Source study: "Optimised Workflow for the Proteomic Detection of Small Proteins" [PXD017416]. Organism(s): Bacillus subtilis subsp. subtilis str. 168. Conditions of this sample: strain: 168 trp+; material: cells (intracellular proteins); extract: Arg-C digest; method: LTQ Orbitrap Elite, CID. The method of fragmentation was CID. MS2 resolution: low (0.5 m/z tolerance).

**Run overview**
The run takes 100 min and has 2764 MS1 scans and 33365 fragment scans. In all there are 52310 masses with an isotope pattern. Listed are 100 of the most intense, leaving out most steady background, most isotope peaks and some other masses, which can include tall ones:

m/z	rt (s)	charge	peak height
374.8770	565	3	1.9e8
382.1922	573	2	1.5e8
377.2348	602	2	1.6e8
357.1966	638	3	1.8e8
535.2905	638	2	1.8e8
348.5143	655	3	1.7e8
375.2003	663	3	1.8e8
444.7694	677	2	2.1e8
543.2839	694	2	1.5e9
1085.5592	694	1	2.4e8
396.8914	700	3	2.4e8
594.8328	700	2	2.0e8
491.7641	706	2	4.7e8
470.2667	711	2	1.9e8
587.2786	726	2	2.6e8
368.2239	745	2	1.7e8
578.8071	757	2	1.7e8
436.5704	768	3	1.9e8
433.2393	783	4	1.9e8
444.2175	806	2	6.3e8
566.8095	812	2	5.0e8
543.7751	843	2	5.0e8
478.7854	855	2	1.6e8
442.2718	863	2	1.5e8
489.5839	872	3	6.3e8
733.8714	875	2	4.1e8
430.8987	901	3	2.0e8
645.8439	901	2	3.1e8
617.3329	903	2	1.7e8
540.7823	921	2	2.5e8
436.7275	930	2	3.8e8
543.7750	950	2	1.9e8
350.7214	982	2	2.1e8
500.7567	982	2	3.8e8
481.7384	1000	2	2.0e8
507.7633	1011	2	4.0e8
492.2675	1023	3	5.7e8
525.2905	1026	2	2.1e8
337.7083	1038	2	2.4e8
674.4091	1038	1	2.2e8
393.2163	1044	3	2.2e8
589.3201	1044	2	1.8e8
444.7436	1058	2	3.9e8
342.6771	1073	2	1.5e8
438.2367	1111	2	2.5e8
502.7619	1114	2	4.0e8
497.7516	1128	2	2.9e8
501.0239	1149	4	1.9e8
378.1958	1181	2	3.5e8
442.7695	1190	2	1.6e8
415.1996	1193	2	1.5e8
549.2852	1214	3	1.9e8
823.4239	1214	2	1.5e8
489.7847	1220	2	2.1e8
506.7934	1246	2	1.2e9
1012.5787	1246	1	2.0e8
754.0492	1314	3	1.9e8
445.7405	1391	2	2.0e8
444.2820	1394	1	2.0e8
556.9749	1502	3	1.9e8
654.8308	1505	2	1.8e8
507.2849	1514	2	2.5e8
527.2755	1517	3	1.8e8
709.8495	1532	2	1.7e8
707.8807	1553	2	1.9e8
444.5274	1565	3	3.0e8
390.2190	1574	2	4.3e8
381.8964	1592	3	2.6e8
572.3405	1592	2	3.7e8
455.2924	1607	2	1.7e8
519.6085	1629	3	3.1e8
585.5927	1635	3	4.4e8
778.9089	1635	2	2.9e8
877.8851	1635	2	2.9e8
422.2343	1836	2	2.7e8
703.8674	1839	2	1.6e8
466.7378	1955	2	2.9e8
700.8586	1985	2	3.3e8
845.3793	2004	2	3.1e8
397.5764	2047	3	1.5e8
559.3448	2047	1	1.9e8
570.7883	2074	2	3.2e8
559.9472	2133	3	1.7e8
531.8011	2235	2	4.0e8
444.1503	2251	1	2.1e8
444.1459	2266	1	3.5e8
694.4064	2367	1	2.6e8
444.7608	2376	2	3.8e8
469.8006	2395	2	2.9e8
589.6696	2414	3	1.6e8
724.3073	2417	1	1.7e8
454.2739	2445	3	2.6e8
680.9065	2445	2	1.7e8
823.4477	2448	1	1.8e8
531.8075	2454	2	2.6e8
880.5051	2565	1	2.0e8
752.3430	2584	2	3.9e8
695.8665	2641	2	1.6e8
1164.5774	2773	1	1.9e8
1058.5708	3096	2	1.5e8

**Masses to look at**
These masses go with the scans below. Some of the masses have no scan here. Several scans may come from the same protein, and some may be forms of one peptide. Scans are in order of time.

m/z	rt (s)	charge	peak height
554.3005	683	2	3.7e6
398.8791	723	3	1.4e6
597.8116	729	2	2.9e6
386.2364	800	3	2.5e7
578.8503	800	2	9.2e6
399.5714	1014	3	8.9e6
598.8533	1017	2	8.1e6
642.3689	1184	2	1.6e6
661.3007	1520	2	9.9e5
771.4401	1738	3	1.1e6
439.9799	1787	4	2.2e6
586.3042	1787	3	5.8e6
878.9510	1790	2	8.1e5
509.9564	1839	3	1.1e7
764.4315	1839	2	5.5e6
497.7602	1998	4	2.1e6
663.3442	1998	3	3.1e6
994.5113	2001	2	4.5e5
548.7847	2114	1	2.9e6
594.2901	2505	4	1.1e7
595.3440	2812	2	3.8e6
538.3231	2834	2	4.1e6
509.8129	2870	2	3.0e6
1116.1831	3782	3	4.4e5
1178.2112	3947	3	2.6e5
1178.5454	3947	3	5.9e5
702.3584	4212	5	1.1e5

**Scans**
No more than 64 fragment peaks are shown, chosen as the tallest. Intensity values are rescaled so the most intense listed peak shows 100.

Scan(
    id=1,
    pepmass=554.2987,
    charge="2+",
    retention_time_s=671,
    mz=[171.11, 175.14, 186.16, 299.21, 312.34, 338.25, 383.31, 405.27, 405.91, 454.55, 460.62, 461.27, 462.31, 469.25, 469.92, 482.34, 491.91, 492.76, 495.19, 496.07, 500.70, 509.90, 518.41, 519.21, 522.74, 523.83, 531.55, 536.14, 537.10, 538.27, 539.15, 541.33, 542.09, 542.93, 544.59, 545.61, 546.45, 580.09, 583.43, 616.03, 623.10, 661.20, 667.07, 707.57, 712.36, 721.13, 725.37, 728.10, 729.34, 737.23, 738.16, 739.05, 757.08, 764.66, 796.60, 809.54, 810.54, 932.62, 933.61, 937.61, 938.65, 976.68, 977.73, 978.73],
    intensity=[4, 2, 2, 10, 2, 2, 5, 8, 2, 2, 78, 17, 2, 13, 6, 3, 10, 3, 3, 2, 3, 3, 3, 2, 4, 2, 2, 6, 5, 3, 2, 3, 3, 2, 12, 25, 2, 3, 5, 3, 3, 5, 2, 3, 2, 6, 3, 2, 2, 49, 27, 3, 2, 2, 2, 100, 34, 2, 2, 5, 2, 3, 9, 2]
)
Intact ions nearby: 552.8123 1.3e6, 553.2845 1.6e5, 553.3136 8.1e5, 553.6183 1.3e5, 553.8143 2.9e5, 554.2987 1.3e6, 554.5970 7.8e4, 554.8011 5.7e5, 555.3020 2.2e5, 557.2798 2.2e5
Peptide call: AVQPETVAHR
Posterior probability: 99%
Protein: Extracellular matrix regulatory protein A (remA, Q7WY72)
What each peak is: 171.11: b2 | 299.21: b3 | 312.34: y2 | 383.31: y3 | 405.27: y7^2 | 460.62: y8-H2O^2 | 469.25: y8^2 | 482.34: y4 | 545.61: precursor-H2O^2 | 583.43: y5 | 712.36: y6 | 725.37: b7 | 796.60: b8 | 809.54: y7 | 810.54: y7 isotope | 933.61: b9 | 937.61: y8 | 938.65: y8 isotope

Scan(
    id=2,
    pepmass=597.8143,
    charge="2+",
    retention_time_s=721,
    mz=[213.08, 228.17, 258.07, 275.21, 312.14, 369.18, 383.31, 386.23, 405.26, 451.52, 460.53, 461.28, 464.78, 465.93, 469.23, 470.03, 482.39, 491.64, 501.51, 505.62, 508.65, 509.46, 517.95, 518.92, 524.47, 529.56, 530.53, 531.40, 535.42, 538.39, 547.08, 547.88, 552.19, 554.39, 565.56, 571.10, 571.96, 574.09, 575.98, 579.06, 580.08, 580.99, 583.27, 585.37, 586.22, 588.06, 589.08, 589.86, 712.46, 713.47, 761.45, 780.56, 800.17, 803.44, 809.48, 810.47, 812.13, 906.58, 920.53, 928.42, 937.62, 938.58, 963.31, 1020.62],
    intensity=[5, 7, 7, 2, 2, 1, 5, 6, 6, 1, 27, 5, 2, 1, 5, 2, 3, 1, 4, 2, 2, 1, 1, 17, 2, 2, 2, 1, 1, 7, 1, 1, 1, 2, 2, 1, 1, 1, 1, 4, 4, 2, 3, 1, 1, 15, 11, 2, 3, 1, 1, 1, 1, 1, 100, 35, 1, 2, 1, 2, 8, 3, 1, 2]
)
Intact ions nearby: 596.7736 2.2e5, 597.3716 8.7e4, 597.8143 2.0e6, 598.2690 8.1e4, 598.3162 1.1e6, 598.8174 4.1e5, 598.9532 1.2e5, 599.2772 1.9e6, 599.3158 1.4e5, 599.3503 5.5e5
Relative to scan 1, this peptide measures about 87.03 Da heavier. The peaks in common include that scan's y3, y4, y5, y6, y7, y7^2, y8 and y8^2. Shifted by that mass: scan 1's b2 to 258.07 (b3 here), b3 to 386.23 (b4 here).
Peptide call: SAVQPETVAHR
Posterior probability: 99%
Protein: Extracellular matrix regulatory protein A (remA, Q7WY72)
What each peak is: 258.07: b3 | 383.31: y3 | 386.23: b4 | 405.26: y7^2 | 460.53: y8-H2O^2 | 469.23: y8^2 | 482.39: y4 | 518.92: y9^2 | 554.39: y10^2 | 583.27: y5 | 712.46: y6 | 809.48: y7 | 810.47: y7 isotope | 937.62: y8 | 938.58: y8 isotope

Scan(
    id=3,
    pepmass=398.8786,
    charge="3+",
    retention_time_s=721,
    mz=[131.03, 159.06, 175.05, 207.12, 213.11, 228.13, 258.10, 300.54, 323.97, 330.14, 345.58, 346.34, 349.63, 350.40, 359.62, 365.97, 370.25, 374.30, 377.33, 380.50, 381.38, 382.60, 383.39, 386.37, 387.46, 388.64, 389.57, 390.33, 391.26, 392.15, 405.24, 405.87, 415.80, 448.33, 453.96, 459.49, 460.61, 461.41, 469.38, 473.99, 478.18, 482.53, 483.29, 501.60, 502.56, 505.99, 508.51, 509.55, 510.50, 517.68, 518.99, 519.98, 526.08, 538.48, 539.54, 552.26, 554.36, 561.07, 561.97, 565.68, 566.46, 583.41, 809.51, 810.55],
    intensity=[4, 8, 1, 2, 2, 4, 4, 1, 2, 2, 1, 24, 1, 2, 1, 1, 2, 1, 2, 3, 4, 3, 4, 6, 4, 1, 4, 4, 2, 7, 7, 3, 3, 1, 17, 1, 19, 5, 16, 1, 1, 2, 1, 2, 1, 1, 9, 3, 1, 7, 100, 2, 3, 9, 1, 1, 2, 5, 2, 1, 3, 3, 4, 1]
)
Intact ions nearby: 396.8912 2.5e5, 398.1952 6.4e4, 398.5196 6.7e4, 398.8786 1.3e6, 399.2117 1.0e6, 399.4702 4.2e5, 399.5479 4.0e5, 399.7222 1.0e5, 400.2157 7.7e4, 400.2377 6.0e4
Same neutral mass as scan 2, in a different charge state and at about the same time. Shared peaks include scan 2's b4, y3, y5, y7, y7^2, y8^2, y9^2 and y10^2.
Peptide call: SAVQPETVAHR
Posterior probability: 99%
Protein: Extracellular matrix regulatory protein A (remA, Q7WY72)
What each peak is: 159.06: b2 | 258.10: b3 | 346.34: y9^3 | 383.39: y3 | 386.37: b4 | 405.24: y7^2 | 460.61: y8-H2O^2 | 469.38: y8^2 | 518.99: y9^2 | 554.36: y10^2 | 583.41: y5 | 809.51: y7 | 810.55: y7 isotope

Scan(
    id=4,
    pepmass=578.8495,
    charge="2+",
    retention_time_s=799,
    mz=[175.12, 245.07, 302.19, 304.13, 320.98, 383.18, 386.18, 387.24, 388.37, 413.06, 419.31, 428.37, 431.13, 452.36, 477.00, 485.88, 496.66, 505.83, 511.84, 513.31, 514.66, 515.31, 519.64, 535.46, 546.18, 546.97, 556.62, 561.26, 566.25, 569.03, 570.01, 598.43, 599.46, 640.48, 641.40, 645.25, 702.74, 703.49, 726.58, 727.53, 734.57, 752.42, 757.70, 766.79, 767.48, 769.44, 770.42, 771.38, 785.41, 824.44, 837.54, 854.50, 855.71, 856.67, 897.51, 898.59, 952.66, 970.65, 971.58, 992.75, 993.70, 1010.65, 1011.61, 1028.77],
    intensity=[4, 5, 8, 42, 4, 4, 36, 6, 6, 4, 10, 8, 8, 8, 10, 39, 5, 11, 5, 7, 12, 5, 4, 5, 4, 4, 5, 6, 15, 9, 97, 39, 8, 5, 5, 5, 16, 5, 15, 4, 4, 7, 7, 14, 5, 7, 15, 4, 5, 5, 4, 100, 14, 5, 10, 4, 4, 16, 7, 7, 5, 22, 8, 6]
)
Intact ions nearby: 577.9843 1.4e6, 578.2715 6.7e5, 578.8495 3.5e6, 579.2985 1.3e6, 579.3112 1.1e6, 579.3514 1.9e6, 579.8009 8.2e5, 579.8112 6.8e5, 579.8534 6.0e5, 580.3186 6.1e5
Peptide call: SVDEKPIKIK
Posterior probability: 99%
Protein: Glycine betaine transport ATP-binding protein OpuAA (opuAA, P46920)
What each peak is: 302.19: b3 | 388.37: y3 | 419.31: y7-H2O^2 | 428.37: y7^2 | 431.13: b4 | 477.00: y8-H2O^2 | 485.88: y8^2 | 505.83: b9^2 | 535.46: y9^2 | 570.01: precursor-H2O^2 | 598.43: y5 | 599.46: y5 isotope | 726.58: y6 | 727.53: y6 isotope | 752.42: b7-NH3 | 769.44: b7 | 837.54: y7-H2O | 897.51: b8 | 898.59: b8 isotope | 952.66: y8-H2O | 970.65: y8 | 971.58: y8 isotope | 1010.65: b9 | 1011.61: b9 isotope

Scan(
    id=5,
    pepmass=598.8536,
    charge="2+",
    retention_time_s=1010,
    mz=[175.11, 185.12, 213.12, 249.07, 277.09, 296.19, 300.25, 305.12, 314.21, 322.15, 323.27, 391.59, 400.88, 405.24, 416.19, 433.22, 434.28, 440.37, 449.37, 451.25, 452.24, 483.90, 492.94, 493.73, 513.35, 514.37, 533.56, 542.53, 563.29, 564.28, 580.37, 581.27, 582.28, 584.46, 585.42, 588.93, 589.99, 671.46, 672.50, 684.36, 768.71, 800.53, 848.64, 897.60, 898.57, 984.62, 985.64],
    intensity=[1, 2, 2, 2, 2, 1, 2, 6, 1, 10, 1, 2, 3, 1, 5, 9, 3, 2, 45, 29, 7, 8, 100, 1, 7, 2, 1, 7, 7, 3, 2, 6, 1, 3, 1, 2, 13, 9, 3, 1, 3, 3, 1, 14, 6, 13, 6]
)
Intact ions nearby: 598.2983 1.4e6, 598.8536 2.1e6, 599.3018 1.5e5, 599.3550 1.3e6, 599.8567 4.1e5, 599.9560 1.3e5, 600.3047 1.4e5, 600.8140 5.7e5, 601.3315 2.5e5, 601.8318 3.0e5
Peptide call: IVSPESAPIKR
Posterior probability: 99%
Protein: Extracellular matrix regulatory protein A (remA, Q7WY72)
What each peak is: 185.12: a2 | 213.12: b2 | 300.25: b3 | 400.88: y7^2 | 440.37: y8-H2O^2 | 449.37: y8^2 | 483.90: y9-H2O^2 | 492.94: y9^2 | 513.35: y4 | 514.37: y4 isotope | 542.53: y10^2 | 584.46: y5 | 589.99: precursor-H2O^2 | 671.46: y6 | 672.50: y6 isotope | 800.53: y7 | 897.60: y8 | 898.57: y8 isotope | 984.62: y9 | 985.64: y9 isotope

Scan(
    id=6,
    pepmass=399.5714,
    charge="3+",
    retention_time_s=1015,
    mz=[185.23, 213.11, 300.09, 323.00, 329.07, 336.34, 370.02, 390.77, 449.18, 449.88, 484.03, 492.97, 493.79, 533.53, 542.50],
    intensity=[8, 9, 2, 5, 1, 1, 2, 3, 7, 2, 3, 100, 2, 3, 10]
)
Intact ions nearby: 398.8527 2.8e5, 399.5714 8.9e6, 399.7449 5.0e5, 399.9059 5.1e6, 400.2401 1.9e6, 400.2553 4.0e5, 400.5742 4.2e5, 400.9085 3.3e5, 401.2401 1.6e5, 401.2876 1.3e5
The same neutral mass as scan 5, in a different charge state and at about the same time. The peaks in common include scan 5's b2, y8^2, y9^2 and y10^2.
Peptide call: IVSPESAPIKR
Posterior probability: 85%
Protein: Extracellular matrix regulatory protein A (remA, Q7WY72)
What each peak is: 185.23: a2 | 213.11: b2 | 449.18: y8^2 | 492.97: y9^2 | 533.53: y10-H2O^2 | 542.50: y10^2

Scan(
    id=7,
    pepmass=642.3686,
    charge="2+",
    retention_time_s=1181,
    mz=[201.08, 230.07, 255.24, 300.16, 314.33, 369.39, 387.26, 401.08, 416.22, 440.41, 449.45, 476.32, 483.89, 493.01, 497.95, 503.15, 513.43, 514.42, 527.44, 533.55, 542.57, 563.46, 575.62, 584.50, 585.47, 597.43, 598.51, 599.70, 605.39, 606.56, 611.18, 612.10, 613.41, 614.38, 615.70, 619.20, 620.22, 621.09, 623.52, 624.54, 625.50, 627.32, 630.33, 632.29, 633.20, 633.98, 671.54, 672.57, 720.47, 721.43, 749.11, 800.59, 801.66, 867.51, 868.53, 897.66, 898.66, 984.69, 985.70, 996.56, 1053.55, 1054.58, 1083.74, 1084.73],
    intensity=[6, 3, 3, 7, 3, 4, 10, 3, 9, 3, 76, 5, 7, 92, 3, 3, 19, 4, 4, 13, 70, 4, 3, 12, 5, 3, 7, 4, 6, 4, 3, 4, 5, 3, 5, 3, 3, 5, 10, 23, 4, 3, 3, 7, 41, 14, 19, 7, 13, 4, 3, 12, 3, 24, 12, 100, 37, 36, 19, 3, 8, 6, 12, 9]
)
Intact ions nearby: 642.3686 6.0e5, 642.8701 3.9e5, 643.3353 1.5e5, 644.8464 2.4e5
Relative to scan 5, this peptide measures about 87.03 Da heavier. Recurring here: scan 5's y5, y6, y7, y8, y8^2, y9, y9^2 and y10^2. Shifted by that mass: that scan's b2 to 300.16 (b3 here), b3 to 387.26 (b4 here).
Peptide call: SIVSPESAPIKR
Posterior probability: 99%
Protein: Extracellular matrix regulatory protein A (remA, Q7WY72)
What each peak is: 201.08: b2 | 300.16: b3 | 369.39: b4-H2O | 387.26: b4 | 416.22: y3 | 449.45: y8^2 | 493.01: y9^2 | 513.43: y4 | 514.42: y4 isotope | 533.55: y10-H2O^2 | 542.57: y10^2 | 584.50: y5 | 613.41: b6 | 633.20: precursor-H2O^2 | 671.54: y6 | 672.57: y6 isotope | 800.59: y7 | 801.66: y7 isotope | 897.66: y8 | 898.66: y8 isotope | 984.69: y9 | 985.70: y9 isotope | 1083.74: y10 | 1084.73: y10 isotope

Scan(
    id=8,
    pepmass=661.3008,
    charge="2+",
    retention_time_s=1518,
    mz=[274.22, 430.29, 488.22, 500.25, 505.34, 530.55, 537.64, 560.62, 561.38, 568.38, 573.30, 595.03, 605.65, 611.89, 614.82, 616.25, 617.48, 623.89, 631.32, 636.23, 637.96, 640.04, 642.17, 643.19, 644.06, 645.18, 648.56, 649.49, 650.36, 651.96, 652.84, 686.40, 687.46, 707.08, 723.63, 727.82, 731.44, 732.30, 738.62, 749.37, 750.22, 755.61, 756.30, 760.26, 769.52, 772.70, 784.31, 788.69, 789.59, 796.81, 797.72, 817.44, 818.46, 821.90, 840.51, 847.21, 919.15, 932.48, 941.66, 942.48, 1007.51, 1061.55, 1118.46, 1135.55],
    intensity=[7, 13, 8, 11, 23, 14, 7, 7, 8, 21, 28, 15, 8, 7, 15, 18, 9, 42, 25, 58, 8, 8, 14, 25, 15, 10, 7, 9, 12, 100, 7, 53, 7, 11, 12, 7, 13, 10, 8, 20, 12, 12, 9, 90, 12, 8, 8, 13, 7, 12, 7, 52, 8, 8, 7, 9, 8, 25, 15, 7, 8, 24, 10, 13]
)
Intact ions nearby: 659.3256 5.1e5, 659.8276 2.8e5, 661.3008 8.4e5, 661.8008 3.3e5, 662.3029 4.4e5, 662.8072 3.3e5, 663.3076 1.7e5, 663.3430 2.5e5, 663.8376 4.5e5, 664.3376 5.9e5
Peptide call: SVKEEIMDEGQG
Posterior probability: 99%
Protein: Extracellular matrix regulatory protein A (remA, Q7WY72)
What each peak is: 488.22: y5-NH3 | 505.34: y5 | 568.38: y10^2 | 573.30: b5 | 623.89: b11^2 | 636.23: y6 | 651.96: precursor-H2O^2 | 686.40: b6 | 687.46: b6 isotope | 749.37: y7 | 750.22: y7 isotope | 817.44: b7 | 818.46: b7 isotope | 932.48: b8 | 1007.51: y9 | 1061.55: b9 | 1118.46: b10 or y10-NH3 | 1135.55: y10

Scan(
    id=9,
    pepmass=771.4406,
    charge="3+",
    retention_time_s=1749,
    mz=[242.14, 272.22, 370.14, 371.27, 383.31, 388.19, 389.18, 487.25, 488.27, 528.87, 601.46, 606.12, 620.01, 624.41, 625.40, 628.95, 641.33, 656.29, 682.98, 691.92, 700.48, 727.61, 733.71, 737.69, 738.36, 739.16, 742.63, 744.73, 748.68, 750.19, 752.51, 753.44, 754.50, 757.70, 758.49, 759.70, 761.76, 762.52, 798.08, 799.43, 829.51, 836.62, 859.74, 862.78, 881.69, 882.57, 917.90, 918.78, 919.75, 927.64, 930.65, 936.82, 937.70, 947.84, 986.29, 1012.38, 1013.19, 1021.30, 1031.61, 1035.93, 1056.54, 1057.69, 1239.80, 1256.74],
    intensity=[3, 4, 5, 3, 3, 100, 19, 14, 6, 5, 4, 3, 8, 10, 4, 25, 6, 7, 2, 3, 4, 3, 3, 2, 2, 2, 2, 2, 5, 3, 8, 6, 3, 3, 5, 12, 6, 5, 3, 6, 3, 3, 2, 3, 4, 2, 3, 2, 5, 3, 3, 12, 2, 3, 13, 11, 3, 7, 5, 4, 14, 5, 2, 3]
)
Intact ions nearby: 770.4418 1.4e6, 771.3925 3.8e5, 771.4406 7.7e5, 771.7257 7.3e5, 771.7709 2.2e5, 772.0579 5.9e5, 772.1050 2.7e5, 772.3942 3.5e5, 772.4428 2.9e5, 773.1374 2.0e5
Peptide call: QNVVSLQSVQKSSKVVLSEPR
Posterior probability: 99%
Protein: Cell division protein SepF (sepF, O31728)
What each peak is: 272.22: y2 | 601.46: y5 | 624.41: b6-NH3 | 625.40: b6-NH3 isotope | 641.33: b6 | 700.48: y6 | 752.51: b7-NH3 | 799.43: y7 | 836.62: y15^2 | 936.82: y17^2 | 986.29: y18^2 | 1012.38: b19-H2O^2 or b19-NH3^2

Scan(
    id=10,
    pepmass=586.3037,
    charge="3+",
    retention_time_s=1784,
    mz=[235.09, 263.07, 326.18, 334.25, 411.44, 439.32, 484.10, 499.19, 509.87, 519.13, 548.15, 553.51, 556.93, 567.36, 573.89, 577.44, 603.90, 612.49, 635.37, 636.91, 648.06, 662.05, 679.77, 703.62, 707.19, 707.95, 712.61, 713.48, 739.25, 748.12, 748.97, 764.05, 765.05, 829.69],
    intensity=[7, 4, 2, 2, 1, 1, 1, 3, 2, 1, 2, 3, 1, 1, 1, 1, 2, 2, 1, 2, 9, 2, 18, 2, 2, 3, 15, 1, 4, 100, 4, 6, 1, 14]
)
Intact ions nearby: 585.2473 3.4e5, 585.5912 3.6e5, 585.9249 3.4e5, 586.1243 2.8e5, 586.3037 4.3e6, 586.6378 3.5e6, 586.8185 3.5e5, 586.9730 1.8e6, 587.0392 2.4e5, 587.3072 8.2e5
Peptide call: VYAEAQEIADHLKNR
Posterior probability: 99%
Protein: Cell division protein SepF (sepF, O31728)
What each peak is: 235.09: a2 | 263.07: b2 | 499.19: y13^3 | 548.15: y9^2 | 553.51: y14^3 | 612.49: y10^2 | 648.06: y11^2 | 712.61: y12^2 | 748.12: y13^2 | 829.69: y14^2

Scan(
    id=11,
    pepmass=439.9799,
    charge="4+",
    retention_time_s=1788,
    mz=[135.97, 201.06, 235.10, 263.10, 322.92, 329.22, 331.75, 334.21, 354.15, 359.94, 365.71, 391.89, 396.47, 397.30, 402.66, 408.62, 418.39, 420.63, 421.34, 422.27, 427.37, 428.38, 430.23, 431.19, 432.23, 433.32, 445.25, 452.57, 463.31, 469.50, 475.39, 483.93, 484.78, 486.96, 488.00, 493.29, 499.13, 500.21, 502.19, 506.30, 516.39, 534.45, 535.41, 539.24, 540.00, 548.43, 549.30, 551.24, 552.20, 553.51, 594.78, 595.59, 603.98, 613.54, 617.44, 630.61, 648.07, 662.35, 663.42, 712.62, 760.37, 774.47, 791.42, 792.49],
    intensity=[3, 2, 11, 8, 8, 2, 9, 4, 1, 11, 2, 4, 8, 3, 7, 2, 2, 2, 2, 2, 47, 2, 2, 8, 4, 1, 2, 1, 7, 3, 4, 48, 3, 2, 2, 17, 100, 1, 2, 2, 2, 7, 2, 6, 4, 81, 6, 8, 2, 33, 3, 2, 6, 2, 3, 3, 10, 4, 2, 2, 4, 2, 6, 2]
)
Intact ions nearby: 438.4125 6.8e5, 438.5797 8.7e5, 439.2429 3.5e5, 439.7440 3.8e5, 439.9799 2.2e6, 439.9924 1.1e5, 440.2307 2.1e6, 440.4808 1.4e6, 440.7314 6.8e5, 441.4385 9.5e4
The same neutral mass as scan 10, at another charge and at about the same time. Recurring here: scan 10's b2, y9^2, y11^2, y12^2, y13^3 and y14^3.
Peptide call: VYAEAQEIADHLKNR
Posterior probability: 99%
Protein: Cell division protein SepF (sepF, O31728)
What each peak is: 235.10: a2 | 263.10: b2 | 322.92: y8^3 or b6-H2O^2 | 331.75: b6^2 | 334.21: b3 | 359.94: y9-H2O^3 | 427.37: y7^2 | 463.31: b4 | 483.93: y8^2 | 499.13: y13^3 | 534.45: b5 | 535.41: b5 isotope | 548.43: y9^2 | 553.51: y14^3 | 648.07: y11^2 | 662.35: b6 | 663.42: b6 isotope | 712.62: y12^2 | 791.42: b7 | 792.49: b7 isotope

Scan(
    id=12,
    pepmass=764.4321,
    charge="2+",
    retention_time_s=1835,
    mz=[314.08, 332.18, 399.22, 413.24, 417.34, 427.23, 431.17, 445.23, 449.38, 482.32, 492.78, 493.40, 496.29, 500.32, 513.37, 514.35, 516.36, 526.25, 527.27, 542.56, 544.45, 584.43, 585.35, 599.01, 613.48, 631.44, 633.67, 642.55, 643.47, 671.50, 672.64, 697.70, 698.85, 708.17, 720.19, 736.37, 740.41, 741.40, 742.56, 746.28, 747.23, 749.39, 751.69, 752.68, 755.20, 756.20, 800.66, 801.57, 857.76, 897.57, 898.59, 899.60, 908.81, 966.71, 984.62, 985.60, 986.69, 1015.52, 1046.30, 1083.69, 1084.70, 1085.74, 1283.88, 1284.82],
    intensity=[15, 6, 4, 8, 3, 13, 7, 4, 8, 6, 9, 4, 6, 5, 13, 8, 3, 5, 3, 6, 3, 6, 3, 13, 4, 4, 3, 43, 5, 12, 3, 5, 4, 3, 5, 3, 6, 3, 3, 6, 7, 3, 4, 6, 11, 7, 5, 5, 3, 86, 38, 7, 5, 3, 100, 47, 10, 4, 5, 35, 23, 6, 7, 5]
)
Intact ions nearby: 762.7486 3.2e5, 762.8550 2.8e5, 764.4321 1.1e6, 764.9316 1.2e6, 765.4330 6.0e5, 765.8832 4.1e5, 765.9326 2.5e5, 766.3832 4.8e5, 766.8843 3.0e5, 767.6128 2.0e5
Against scan 7, the neutral mass is about 244.13 Da heavier. Recurring here: that scan's y5, y6, y7, y8, y8^2, y9, y9^2 and y10. Moved by the same mass: that scan's b2 to 445.23 (b4 here), b3 to 544.45 (b5 here), b4 to 631.44 (b6 here).
Peptide call: MISIVSPESAPIKR
Posterior probability: 99%
Protein: Extracellular matrix regulatory protein A (remA, Q7WY72)
What each peak is: 314.08: b3-H2O | 332.18: b3 | 417.34: a4 | 427.23: b4-H2O | 445.23: b4 | 449.38: y8^2 | 492.78: y9^2 | 496.29: y4-NH3 | 513.37: y4 | 516.36: a5 | 544.45: b5 | 584.43: y5 | 585.35: y5 isotope | 599.01: y11^2 | 613.48: b6-H2O | 631.44: b6 | 642.55: y12^2 | 671.50: y6 | 672.64: y6 isotope | 755.20: precursor-H2O^2 | 800.66: y7 | 897.57: y8 | 898.59: y8 isotope | 984.62: y9 | 985.60: y9 isotope | 1015.52: b10 | 1083.69: y10 | 1084.70: y10 isotope | 1283.88: y12 | 1284.82: y12 isotope

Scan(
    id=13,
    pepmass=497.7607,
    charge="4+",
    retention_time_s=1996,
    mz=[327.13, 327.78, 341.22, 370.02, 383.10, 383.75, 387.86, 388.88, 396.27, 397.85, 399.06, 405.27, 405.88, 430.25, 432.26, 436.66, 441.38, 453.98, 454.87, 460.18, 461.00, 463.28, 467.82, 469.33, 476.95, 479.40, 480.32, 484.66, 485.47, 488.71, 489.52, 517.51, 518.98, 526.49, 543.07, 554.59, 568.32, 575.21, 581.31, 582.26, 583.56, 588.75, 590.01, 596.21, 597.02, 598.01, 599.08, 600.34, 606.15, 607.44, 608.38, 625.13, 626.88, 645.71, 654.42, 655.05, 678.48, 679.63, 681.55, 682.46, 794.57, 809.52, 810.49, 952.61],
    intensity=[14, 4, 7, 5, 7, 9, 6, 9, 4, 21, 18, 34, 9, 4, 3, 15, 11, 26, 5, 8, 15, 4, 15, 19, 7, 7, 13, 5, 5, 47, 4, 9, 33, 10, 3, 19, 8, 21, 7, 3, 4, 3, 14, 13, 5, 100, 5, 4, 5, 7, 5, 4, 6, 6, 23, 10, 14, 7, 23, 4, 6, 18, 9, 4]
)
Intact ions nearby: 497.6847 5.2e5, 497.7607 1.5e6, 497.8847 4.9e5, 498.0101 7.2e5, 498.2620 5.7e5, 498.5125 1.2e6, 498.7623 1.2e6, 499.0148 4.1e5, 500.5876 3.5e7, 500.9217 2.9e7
Compared with scan 2, this peptide measures about 793.40 Da heavier. The peaks in common include that scan's y3, y7, y7^2, y8^2, y9^2 and y10^2.
Peptide call: DSDHIILSAVQPETVAHR
Posterior probability: 99%
Protein: Extracellular matrix regulatory protein A (remA, Q7WY72)
What each peak is: 383.10: y3 | 397.85: b7^2 | 405.27: y7^2 | 441.38: b8^2 | 467.82: b9-H2O^2 | 469.33: y8^2 | 476.95: b9^2 | 517.51: b10-H2O^2 | 518.98: y9^2 | 526.49: b10^2 | 554.59: y10^2 | 568.32: b5 | 596.21: y16^3 | 598.01: y11^2 | 654.42: y12^2 | 809.52: y7 | 810.49: y7 isotope | 952.61: b9

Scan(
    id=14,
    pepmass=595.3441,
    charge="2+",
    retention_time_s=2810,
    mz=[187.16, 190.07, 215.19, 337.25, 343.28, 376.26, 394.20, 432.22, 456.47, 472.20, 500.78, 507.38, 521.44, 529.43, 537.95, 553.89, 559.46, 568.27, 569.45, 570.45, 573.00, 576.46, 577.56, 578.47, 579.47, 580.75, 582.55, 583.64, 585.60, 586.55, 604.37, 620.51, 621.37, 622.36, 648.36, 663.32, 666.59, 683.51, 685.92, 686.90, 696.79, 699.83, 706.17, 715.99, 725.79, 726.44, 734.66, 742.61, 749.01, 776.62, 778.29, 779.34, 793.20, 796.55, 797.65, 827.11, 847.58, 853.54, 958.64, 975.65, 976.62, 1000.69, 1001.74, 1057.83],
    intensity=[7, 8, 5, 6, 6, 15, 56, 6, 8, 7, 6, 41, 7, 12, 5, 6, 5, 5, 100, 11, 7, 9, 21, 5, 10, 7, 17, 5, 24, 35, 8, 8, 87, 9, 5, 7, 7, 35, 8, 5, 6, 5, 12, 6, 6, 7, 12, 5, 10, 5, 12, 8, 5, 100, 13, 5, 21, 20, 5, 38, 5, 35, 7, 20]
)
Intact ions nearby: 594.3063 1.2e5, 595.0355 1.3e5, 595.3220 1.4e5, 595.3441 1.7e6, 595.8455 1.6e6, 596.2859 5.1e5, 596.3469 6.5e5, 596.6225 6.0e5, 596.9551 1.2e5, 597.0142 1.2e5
Peptide call: TIKLINIGFGN
Posterior probability: 99%
Protein: Extracellular matrix regulatory protein A (remA, Q7WY72)
What each peak is: 187.16: a2 | 190.07: y2 | 215.19: b2 | 337.25: y3 | 343.28: b3 | 376.26: y4-H2O | 394.20: y4 | 456.47: b4 | 507.38: y5 | 529.43: b10^2 | 569.45: b5 | 570.45: b5 isotope | 586.55: precursor-H2O^2 | 604.37: y6-NH3 | 621.37: y6 | 622.36: y6 isotope | 666.59: b6-NH3 | 683.51: b6 | 796.55: b7 | 797.65: b7 isotope | 847.58: y8 | 853.54: b8 | 958.64: y9-NH3 | 975.65: y9 | 976.62: y9 isotope | 1000.69: b9 | 1001.74: b9 isotope | 1057.83: b10

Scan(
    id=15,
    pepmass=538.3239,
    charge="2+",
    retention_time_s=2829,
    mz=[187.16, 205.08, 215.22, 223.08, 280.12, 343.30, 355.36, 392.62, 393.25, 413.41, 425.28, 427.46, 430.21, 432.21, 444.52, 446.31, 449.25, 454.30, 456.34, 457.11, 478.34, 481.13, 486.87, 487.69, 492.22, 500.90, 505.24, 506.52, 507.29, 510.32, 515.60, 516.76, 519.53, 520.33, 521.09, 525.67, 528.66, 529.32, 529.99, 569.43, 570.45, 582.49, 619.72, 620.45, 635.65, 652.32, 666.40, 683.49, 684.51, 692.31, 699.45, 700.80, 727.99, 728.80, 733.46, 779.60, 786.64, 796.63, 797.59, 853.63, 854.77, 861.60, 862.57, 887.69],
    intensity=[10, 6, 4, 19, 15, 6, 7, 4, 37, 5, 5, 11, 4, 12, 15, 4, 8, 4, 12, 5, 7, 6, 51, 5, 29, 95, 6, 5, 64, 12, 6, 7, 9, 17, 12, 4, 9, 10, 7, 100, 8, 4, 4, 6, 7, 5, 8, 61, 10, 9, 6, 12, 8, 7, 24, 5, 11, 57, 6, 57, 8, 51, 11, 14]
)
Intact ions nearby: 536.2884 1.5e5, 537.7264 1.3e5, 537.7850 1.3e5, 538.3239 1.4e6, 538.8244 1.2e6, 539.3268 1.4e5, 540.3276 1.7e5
Compared with scan 14, this peptide measures about 114.04 Da lighter. Shared peaks include scan 14's b2, b3, b4, b5, b6, b7 and b8. Shifted by that mass: scan 14's y3 to 223.08 (y2 here), y4 to 280.12 (y3 here), y5 to 393.25 (y4 here), y6 to 507.29 (y5 here), y8 to 733.46 (y7 here).
Peptide call: TIKLINIGFG
Posterior probability: 99%
Protein: Extracellular matrix regulatory protein A (remA, Q7WY72)
What each peak is: 187.16: a2 | 205.08: y2-H2O | 215.22: b2 | 223.08: y2 | 280.12: y3 | 343.30: b3 | 393.25: y4 | 427.46: b8^2 | 456.34: b4 | 500.90: b9^2 | 507.29: y5 | 529.32: precursor-H2O^2 | 569.43: b5 | 570.45: b5 isotope | 620.45: y6 | 666.40: b6-NH3 | 683.49: b6 | 684.51: b6 isotope | 733.46: y7 | 779.60: b7-NH3 | 796.63: b7 | 797.59: b7 isotope | 853.63: b8 | 854.77: b8 isotope | 861.60: y8 | 862.57: y8 isotope

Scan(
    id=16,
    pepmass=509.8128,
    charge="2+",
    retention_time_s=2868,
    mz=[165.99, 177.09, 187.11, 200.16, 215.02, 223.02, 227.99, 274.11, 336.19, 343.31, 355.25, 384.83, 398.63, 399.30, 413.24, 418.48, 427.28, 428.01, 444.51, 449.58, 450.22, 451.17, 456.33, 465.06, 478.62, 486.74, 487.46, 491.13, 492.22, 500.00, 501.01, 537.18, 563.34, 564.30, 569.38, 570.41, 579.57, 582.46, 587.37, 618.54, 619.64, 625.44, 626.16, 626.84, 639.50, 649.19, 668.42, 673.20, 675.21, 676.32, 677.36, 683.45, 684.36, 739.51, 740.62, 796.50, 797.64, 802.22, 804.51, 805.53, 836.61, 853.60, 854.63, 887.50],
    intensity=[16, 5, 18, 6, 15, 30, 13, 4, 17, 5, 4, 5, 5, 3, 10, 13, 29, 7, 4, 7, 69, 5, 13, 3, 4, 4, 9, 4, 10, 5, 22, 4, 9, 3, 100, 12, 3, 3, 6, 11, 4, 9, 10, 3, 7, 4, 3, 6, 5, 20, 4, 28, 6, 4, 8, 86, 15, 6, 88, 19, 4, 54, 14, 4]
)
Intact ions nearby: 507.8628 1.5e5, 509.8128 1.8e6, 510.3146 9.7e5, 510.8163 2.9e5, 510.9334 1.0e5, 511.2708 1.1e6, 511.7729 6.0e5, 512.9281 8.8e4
Against scan 15, this peptide measures about 57.02 Da lighter. Shared peaks include that scan's b2, b3, b4, b5, b6, b7, b8 and b8^2. Moved by the same mass: that scan's y2 to 165.99 (y1 here), y3 to 223.02 (y2 here), y4 to 336.19 (y3 here), y5 to 450.22 (y4 here), y6 to 563.34 (y5 here).
Peptide call: TIKLINIGF
Posterior probability: 99%
Protein: Extracellular matrix regulatory protein A (remA, Q7WY72)
What each peak is: 165.99: y1 | 187.11: a2 | 215.02: b2 | 223.02: y2 | 336.19: y3 | 343.31: b3 | 427.28: b8^2 | 450.22: y4 | 451.17: y4 isotope | 456.33: b4 | 501.01: precursor-H2O^2 | 563.34: y5 | 564.30: y5 isotope | 569.38: b5 | 570.41: b5 isotope | 676.32: y6 | 677.36: y6 isotope | 683.45: b6 | 684.36: b6 isotope | 796.50: b7 | 797.64: b7 isotope | 804.51: y7 | 805.53: y7 isotope | 853.60: b8 | 854.63: b8 isotope

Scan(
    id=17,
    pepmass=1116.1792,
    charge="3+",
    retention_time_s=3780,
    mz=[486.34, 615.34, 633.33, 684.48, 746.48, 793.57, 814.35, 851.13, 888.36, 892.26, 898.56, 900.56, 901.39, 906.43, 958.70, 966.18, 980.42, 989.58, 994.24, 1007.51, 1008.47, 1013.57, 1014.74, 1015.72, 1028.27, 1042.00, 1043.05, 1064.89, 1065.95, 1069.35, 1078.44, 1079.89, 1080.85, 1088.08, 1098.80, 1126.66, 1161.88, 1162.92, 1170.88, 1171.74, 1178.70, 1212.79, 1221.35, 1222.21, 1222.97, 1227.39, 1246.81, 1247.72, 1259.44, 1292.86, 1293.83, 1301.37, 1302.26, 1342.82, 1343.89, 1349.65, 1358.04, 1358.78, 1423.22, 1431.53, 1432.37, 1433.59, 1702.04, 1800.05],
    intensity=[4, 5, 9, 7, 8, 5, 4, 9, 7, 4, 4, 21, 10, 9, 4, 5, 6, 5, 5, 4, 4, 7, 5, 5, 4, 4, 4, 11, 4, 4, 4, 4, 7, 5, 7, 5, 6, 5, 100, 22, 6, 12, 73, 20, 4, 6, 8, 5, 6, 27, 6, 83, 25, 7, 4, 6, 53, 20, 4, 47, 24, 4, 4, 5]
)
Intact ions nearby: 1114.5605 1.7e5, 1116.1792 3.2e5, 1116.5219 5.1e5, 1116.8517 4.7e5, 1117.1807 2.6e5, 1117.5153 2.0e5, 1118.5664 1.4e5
Peptide call: IGSDIFLC(+57.02)TPDNVDVSGTISELISEDEHQR
Posterior probability: 90%
Protein: Cell division protein SepF (sepF, O31728)
What each peak is: 486.34: b5 | 615.34: b6-H2O | 633.33: b6 | 684.48: y5 | 746.48: b7 | 851.13: y15^2 | 900.56: y7 or y16^2 | 906.43: b8 | 989.58: b9-H2O | 994.24: b19-H2O^2 | 1013.57: y8 | 1014.74: y8 isotope | 1064.89: y19^2 | 1126.66: y9 | 1170.88: y21^2 | 1221.35: y22^2 | 1301.37: y23^2 | 1342.82: y11 | 1343.89: y11 isotope | 1358.04: y24^2 | 1431.53: y25^2 | 1800.05: y16

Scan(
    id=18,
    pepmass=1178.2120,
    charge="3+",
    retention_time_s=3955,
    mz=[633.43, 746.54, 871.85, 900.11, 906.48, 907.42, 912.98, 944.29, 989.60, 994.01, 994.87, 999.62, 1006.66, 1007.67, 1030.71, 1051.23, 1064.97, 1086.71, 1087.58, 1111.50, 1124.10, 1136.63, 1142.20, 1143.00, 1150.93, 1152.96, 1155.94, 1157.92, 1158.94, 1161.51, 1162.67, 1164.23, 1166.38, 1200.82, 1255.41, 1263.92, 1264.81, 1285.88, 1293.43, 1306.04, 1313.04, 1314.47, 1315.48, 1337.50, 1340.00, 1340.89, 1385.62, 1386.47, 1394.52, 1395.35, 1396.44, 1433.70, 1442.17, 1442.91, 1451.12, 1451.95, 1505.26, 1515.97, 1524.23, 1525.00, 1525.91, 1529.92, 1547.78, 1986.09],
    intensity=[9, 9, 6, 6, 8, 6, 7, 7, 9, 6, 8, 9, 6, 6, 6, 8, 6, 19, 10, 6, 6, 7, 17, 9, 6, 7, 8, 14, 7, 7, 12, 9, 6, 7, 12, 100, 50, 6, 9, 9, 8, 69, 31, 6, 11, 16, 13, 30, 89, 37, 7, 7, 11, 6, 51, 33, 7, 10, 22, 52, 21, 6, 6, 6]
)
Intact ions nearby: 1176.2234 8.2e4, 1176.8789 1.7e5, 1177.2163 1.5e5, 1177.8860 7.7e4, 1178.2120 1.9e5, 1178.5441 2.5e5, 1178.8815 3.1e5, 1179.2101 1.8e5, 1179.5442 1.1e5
Against scan 17, this peptide measures about 186.10 Da heavier. Shared peaks include that scan's b6, b7 and b8. Shifted by that mass, divided by the ion's charge: that scan's y15^2 to 944.29 (y16^2 here), y16 to 1986.09 (y17 here), y19^2 to 1157.92 (y20^2 here), y21^2 to 1263.92 (y22^2 here), y22^2 to 1314.47 (y23^2 here).
Peptide call: IGSDIFLC(+57.02)TPDNVDVSGTISELISEDEHQRW
Posterior probability: 90%
Protein: Cell division protein SepF (sepF, O31728)
What each peak is: 633.43: b6 | 746.54: b7 | 871.85: y14^2 | 906.48: b8 | 944.29: y16^2 | 989.60: b9-H2O | 999.62: y7 | 1051.23: y18^2 | 1157.92: y20^2 | 1263.92: y22^2 | 1314.47: y23^2 | 1385.62: y24-NH3^2 or y24-H2O^2 | 1394.52: y24^2 | 1451.12: y25^2 | 1524.23: y26^2 | 1547.78: b14 | 1986.09: y17

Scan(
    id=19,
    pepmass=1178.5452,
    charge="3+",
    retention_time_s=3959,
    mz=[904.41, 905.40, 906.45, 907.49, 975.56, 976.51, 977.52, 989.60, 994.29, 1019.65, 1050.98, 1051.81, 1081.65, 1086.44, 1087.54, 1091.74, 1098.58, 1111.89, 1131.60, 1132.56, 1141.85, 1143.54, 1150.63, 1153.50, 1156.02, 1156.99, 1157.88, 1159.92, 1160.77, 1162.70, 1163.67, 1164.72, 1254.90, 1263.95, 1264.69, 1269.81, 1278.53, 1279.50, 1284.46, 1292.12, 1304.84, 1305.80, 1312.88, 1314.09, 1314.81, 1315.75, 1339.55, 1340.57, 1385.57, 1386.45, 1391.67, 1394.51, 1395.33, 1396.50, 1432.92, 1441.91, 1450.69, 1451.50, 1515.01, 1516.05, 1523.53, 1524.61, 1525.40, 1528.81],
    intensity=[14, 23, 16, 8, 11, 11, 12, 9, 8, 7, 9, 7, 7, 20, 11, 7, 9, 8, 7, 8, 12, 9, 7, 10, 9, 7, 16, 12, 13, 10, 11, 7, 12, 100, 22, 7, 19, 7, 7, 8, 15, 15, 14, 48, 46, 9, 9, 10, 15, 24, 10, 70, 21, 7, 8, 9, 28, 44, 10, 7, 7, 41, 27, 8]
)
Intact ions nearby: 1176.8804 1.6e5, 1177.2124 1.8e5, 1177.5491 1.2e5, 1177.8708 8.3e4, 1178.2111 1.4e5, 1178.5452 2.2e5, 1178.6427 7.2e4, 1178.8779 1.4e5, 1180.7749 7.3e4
Peptide call: IGSDIFLC(+57.02)TPDNVDVSGTISELISEDEHQRW as its M+1 isotope
Posterior probability: 60%
Close rivals: IGSDIFLC(+57.02)TPDN(+0.98)VDVSGTISELISEDEHQRW, probability 20%
Protein: Cell division protein SepF (sepF, O31728), if the peptide is right
What each peak is (first sequence): 1050.98: y18^2 | 1086.44: y8 | 1087.54: y8 isotope | 1157.88: y20^2 | 1263.95: y22^2 | 1314.09: y23^2 | 1394.51: y24^2 | 1450.69: y25^2 | 1524.61: y26^2 | 1528.81: y12

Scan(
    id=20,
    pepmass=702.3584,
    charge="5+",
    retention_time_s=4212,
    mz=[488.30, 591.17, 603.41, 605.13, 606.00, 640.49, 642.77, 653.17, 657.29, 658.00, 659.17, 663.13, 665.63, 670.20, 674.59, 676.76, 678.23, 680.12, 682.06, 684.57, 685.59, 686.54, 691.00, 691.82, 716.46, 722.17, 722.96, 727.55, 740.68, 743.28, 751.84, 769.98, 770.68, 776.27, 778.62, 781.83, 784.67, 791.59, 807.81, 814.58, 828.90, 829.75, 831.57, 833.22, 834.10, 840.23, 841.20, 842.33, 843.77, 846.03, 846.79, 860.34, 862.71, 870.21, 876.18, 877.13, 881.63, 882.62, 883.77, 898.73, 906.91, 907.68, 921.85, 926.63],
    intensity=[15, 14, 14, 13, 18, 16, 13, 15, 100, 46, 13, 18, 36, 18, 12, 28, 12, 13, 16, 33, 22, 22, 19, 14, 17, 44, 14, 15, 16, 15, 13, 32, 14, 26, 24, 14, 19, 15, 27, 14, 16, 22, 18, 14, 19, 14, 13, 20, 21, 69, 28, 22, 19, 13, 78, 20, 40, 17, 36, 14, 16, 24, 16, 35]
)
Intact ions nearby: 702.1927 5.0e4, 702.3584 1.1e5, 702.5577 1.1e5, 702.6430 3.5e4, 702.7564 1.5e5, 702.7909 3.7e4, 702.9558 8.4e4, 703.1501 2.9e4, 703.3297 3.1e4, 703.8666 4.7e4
Peptide call: KDMQDELLDLHDNVGKTIIFITHDLDEALR
Posterior probability: 99%
Protein: Glycine betaine transport ATP-binding protein OpuAA (opuAA, P46920)
What each peak is: 488.30: y4 | 603.41: y5 | 665.63: y11^2 | 716.46: y6 | 722.17: y12^2 | 769.98: y20^3 | 831.57: y7 | 846.03: y22^3 | 860.34: b7 | 883.77: y23^3 | 926.63: b16^2

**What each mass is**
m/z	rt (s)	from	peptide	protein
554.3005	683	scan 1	AVQPETVAHR	remA
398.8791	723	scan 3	SAVQPETVAHR	remA
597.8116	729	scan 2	SAVQPETVAHR	remA
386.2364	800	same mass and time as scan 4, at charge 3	SVDEKPIKIK	opuAA
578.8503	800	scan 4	SVDEKPIKIK	opuAA
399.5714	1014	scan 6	IVSPESAPIKR	remA
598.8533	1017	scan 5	IVSPESAPIKR	remA
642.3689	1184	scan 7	SIVSPESAPIKR	remA
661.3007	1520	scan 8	SVKEEIMDEGQG	remA
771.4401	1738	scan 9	QNVVSLQSVQKSSKVVLSEPR	sepF
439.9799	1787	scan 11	VYAEAQEIADHLKNR	sepF
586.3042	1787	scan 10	VYAEAQEIADHLKNR	sepF
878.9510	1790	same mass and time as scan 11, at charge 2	VYAEAQEIADHLKNR	sepF
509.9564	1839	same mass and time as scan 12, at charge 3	MISIVSPESAPIKR	remA
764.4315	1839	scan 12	MISIVSPESAPIKR	remA
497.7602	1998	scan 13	DSDHIILSAVQPETVAHR	remA
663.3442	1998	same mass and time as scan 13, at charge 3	DSDHIILSAVQPETVAHR	remA
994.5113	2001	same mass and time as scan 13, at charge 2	DSDHIILSAVQPETVAHR	remA
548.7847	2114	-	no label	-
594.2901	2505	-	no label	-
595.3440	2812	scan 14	TIKLINIGFGN	remA
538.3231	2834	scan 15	TIKLINIGFG	remA
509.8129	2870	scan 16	TIKLINIGF	remA
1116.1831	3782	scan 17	IGSDIFLC(+57.02)TPDNVDVSGTISELISEDEHQR	sepF
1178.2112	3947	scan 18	IGSDIFLC(+57.02)TPDNVDVSGTISELISEDEHQRW	sepF
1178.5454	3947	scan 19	IGSDIFLC(+57.02)TPDNVDVSGTISELISEDEHQRW as its M+1 isotope (uncertain)	sepF, if the peptide is right
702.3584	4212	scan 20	KDMQDELLDLHDNVGKTIIFITHDLDEALR	opuAA

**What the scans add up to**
- Scans 1, 2, 3, 5, 6, 7, 8, 12, 13, 14, 15 and 16: 10 peptides of Extracellular matrix regulatory protein A (remA, Q7WY72). These scans cover residues 2-12, 19-32, 59-76 and 78-89 of its 89 residues.
- Scans 4 and 20: 2 peptides of Glycine betaine transport ATP-binding protein OpuAA (opuAA, P46920). These scans cover residues 2-11 and 206-235 of its 418 residues.
- Scans 9, 10, 11, 17 and 18: 4 peptides of Cell division protein SepF (sepF, O31728). These scans cover residues 50-85 and 121-151 of its 151 residues. Scan 19 may belong here too.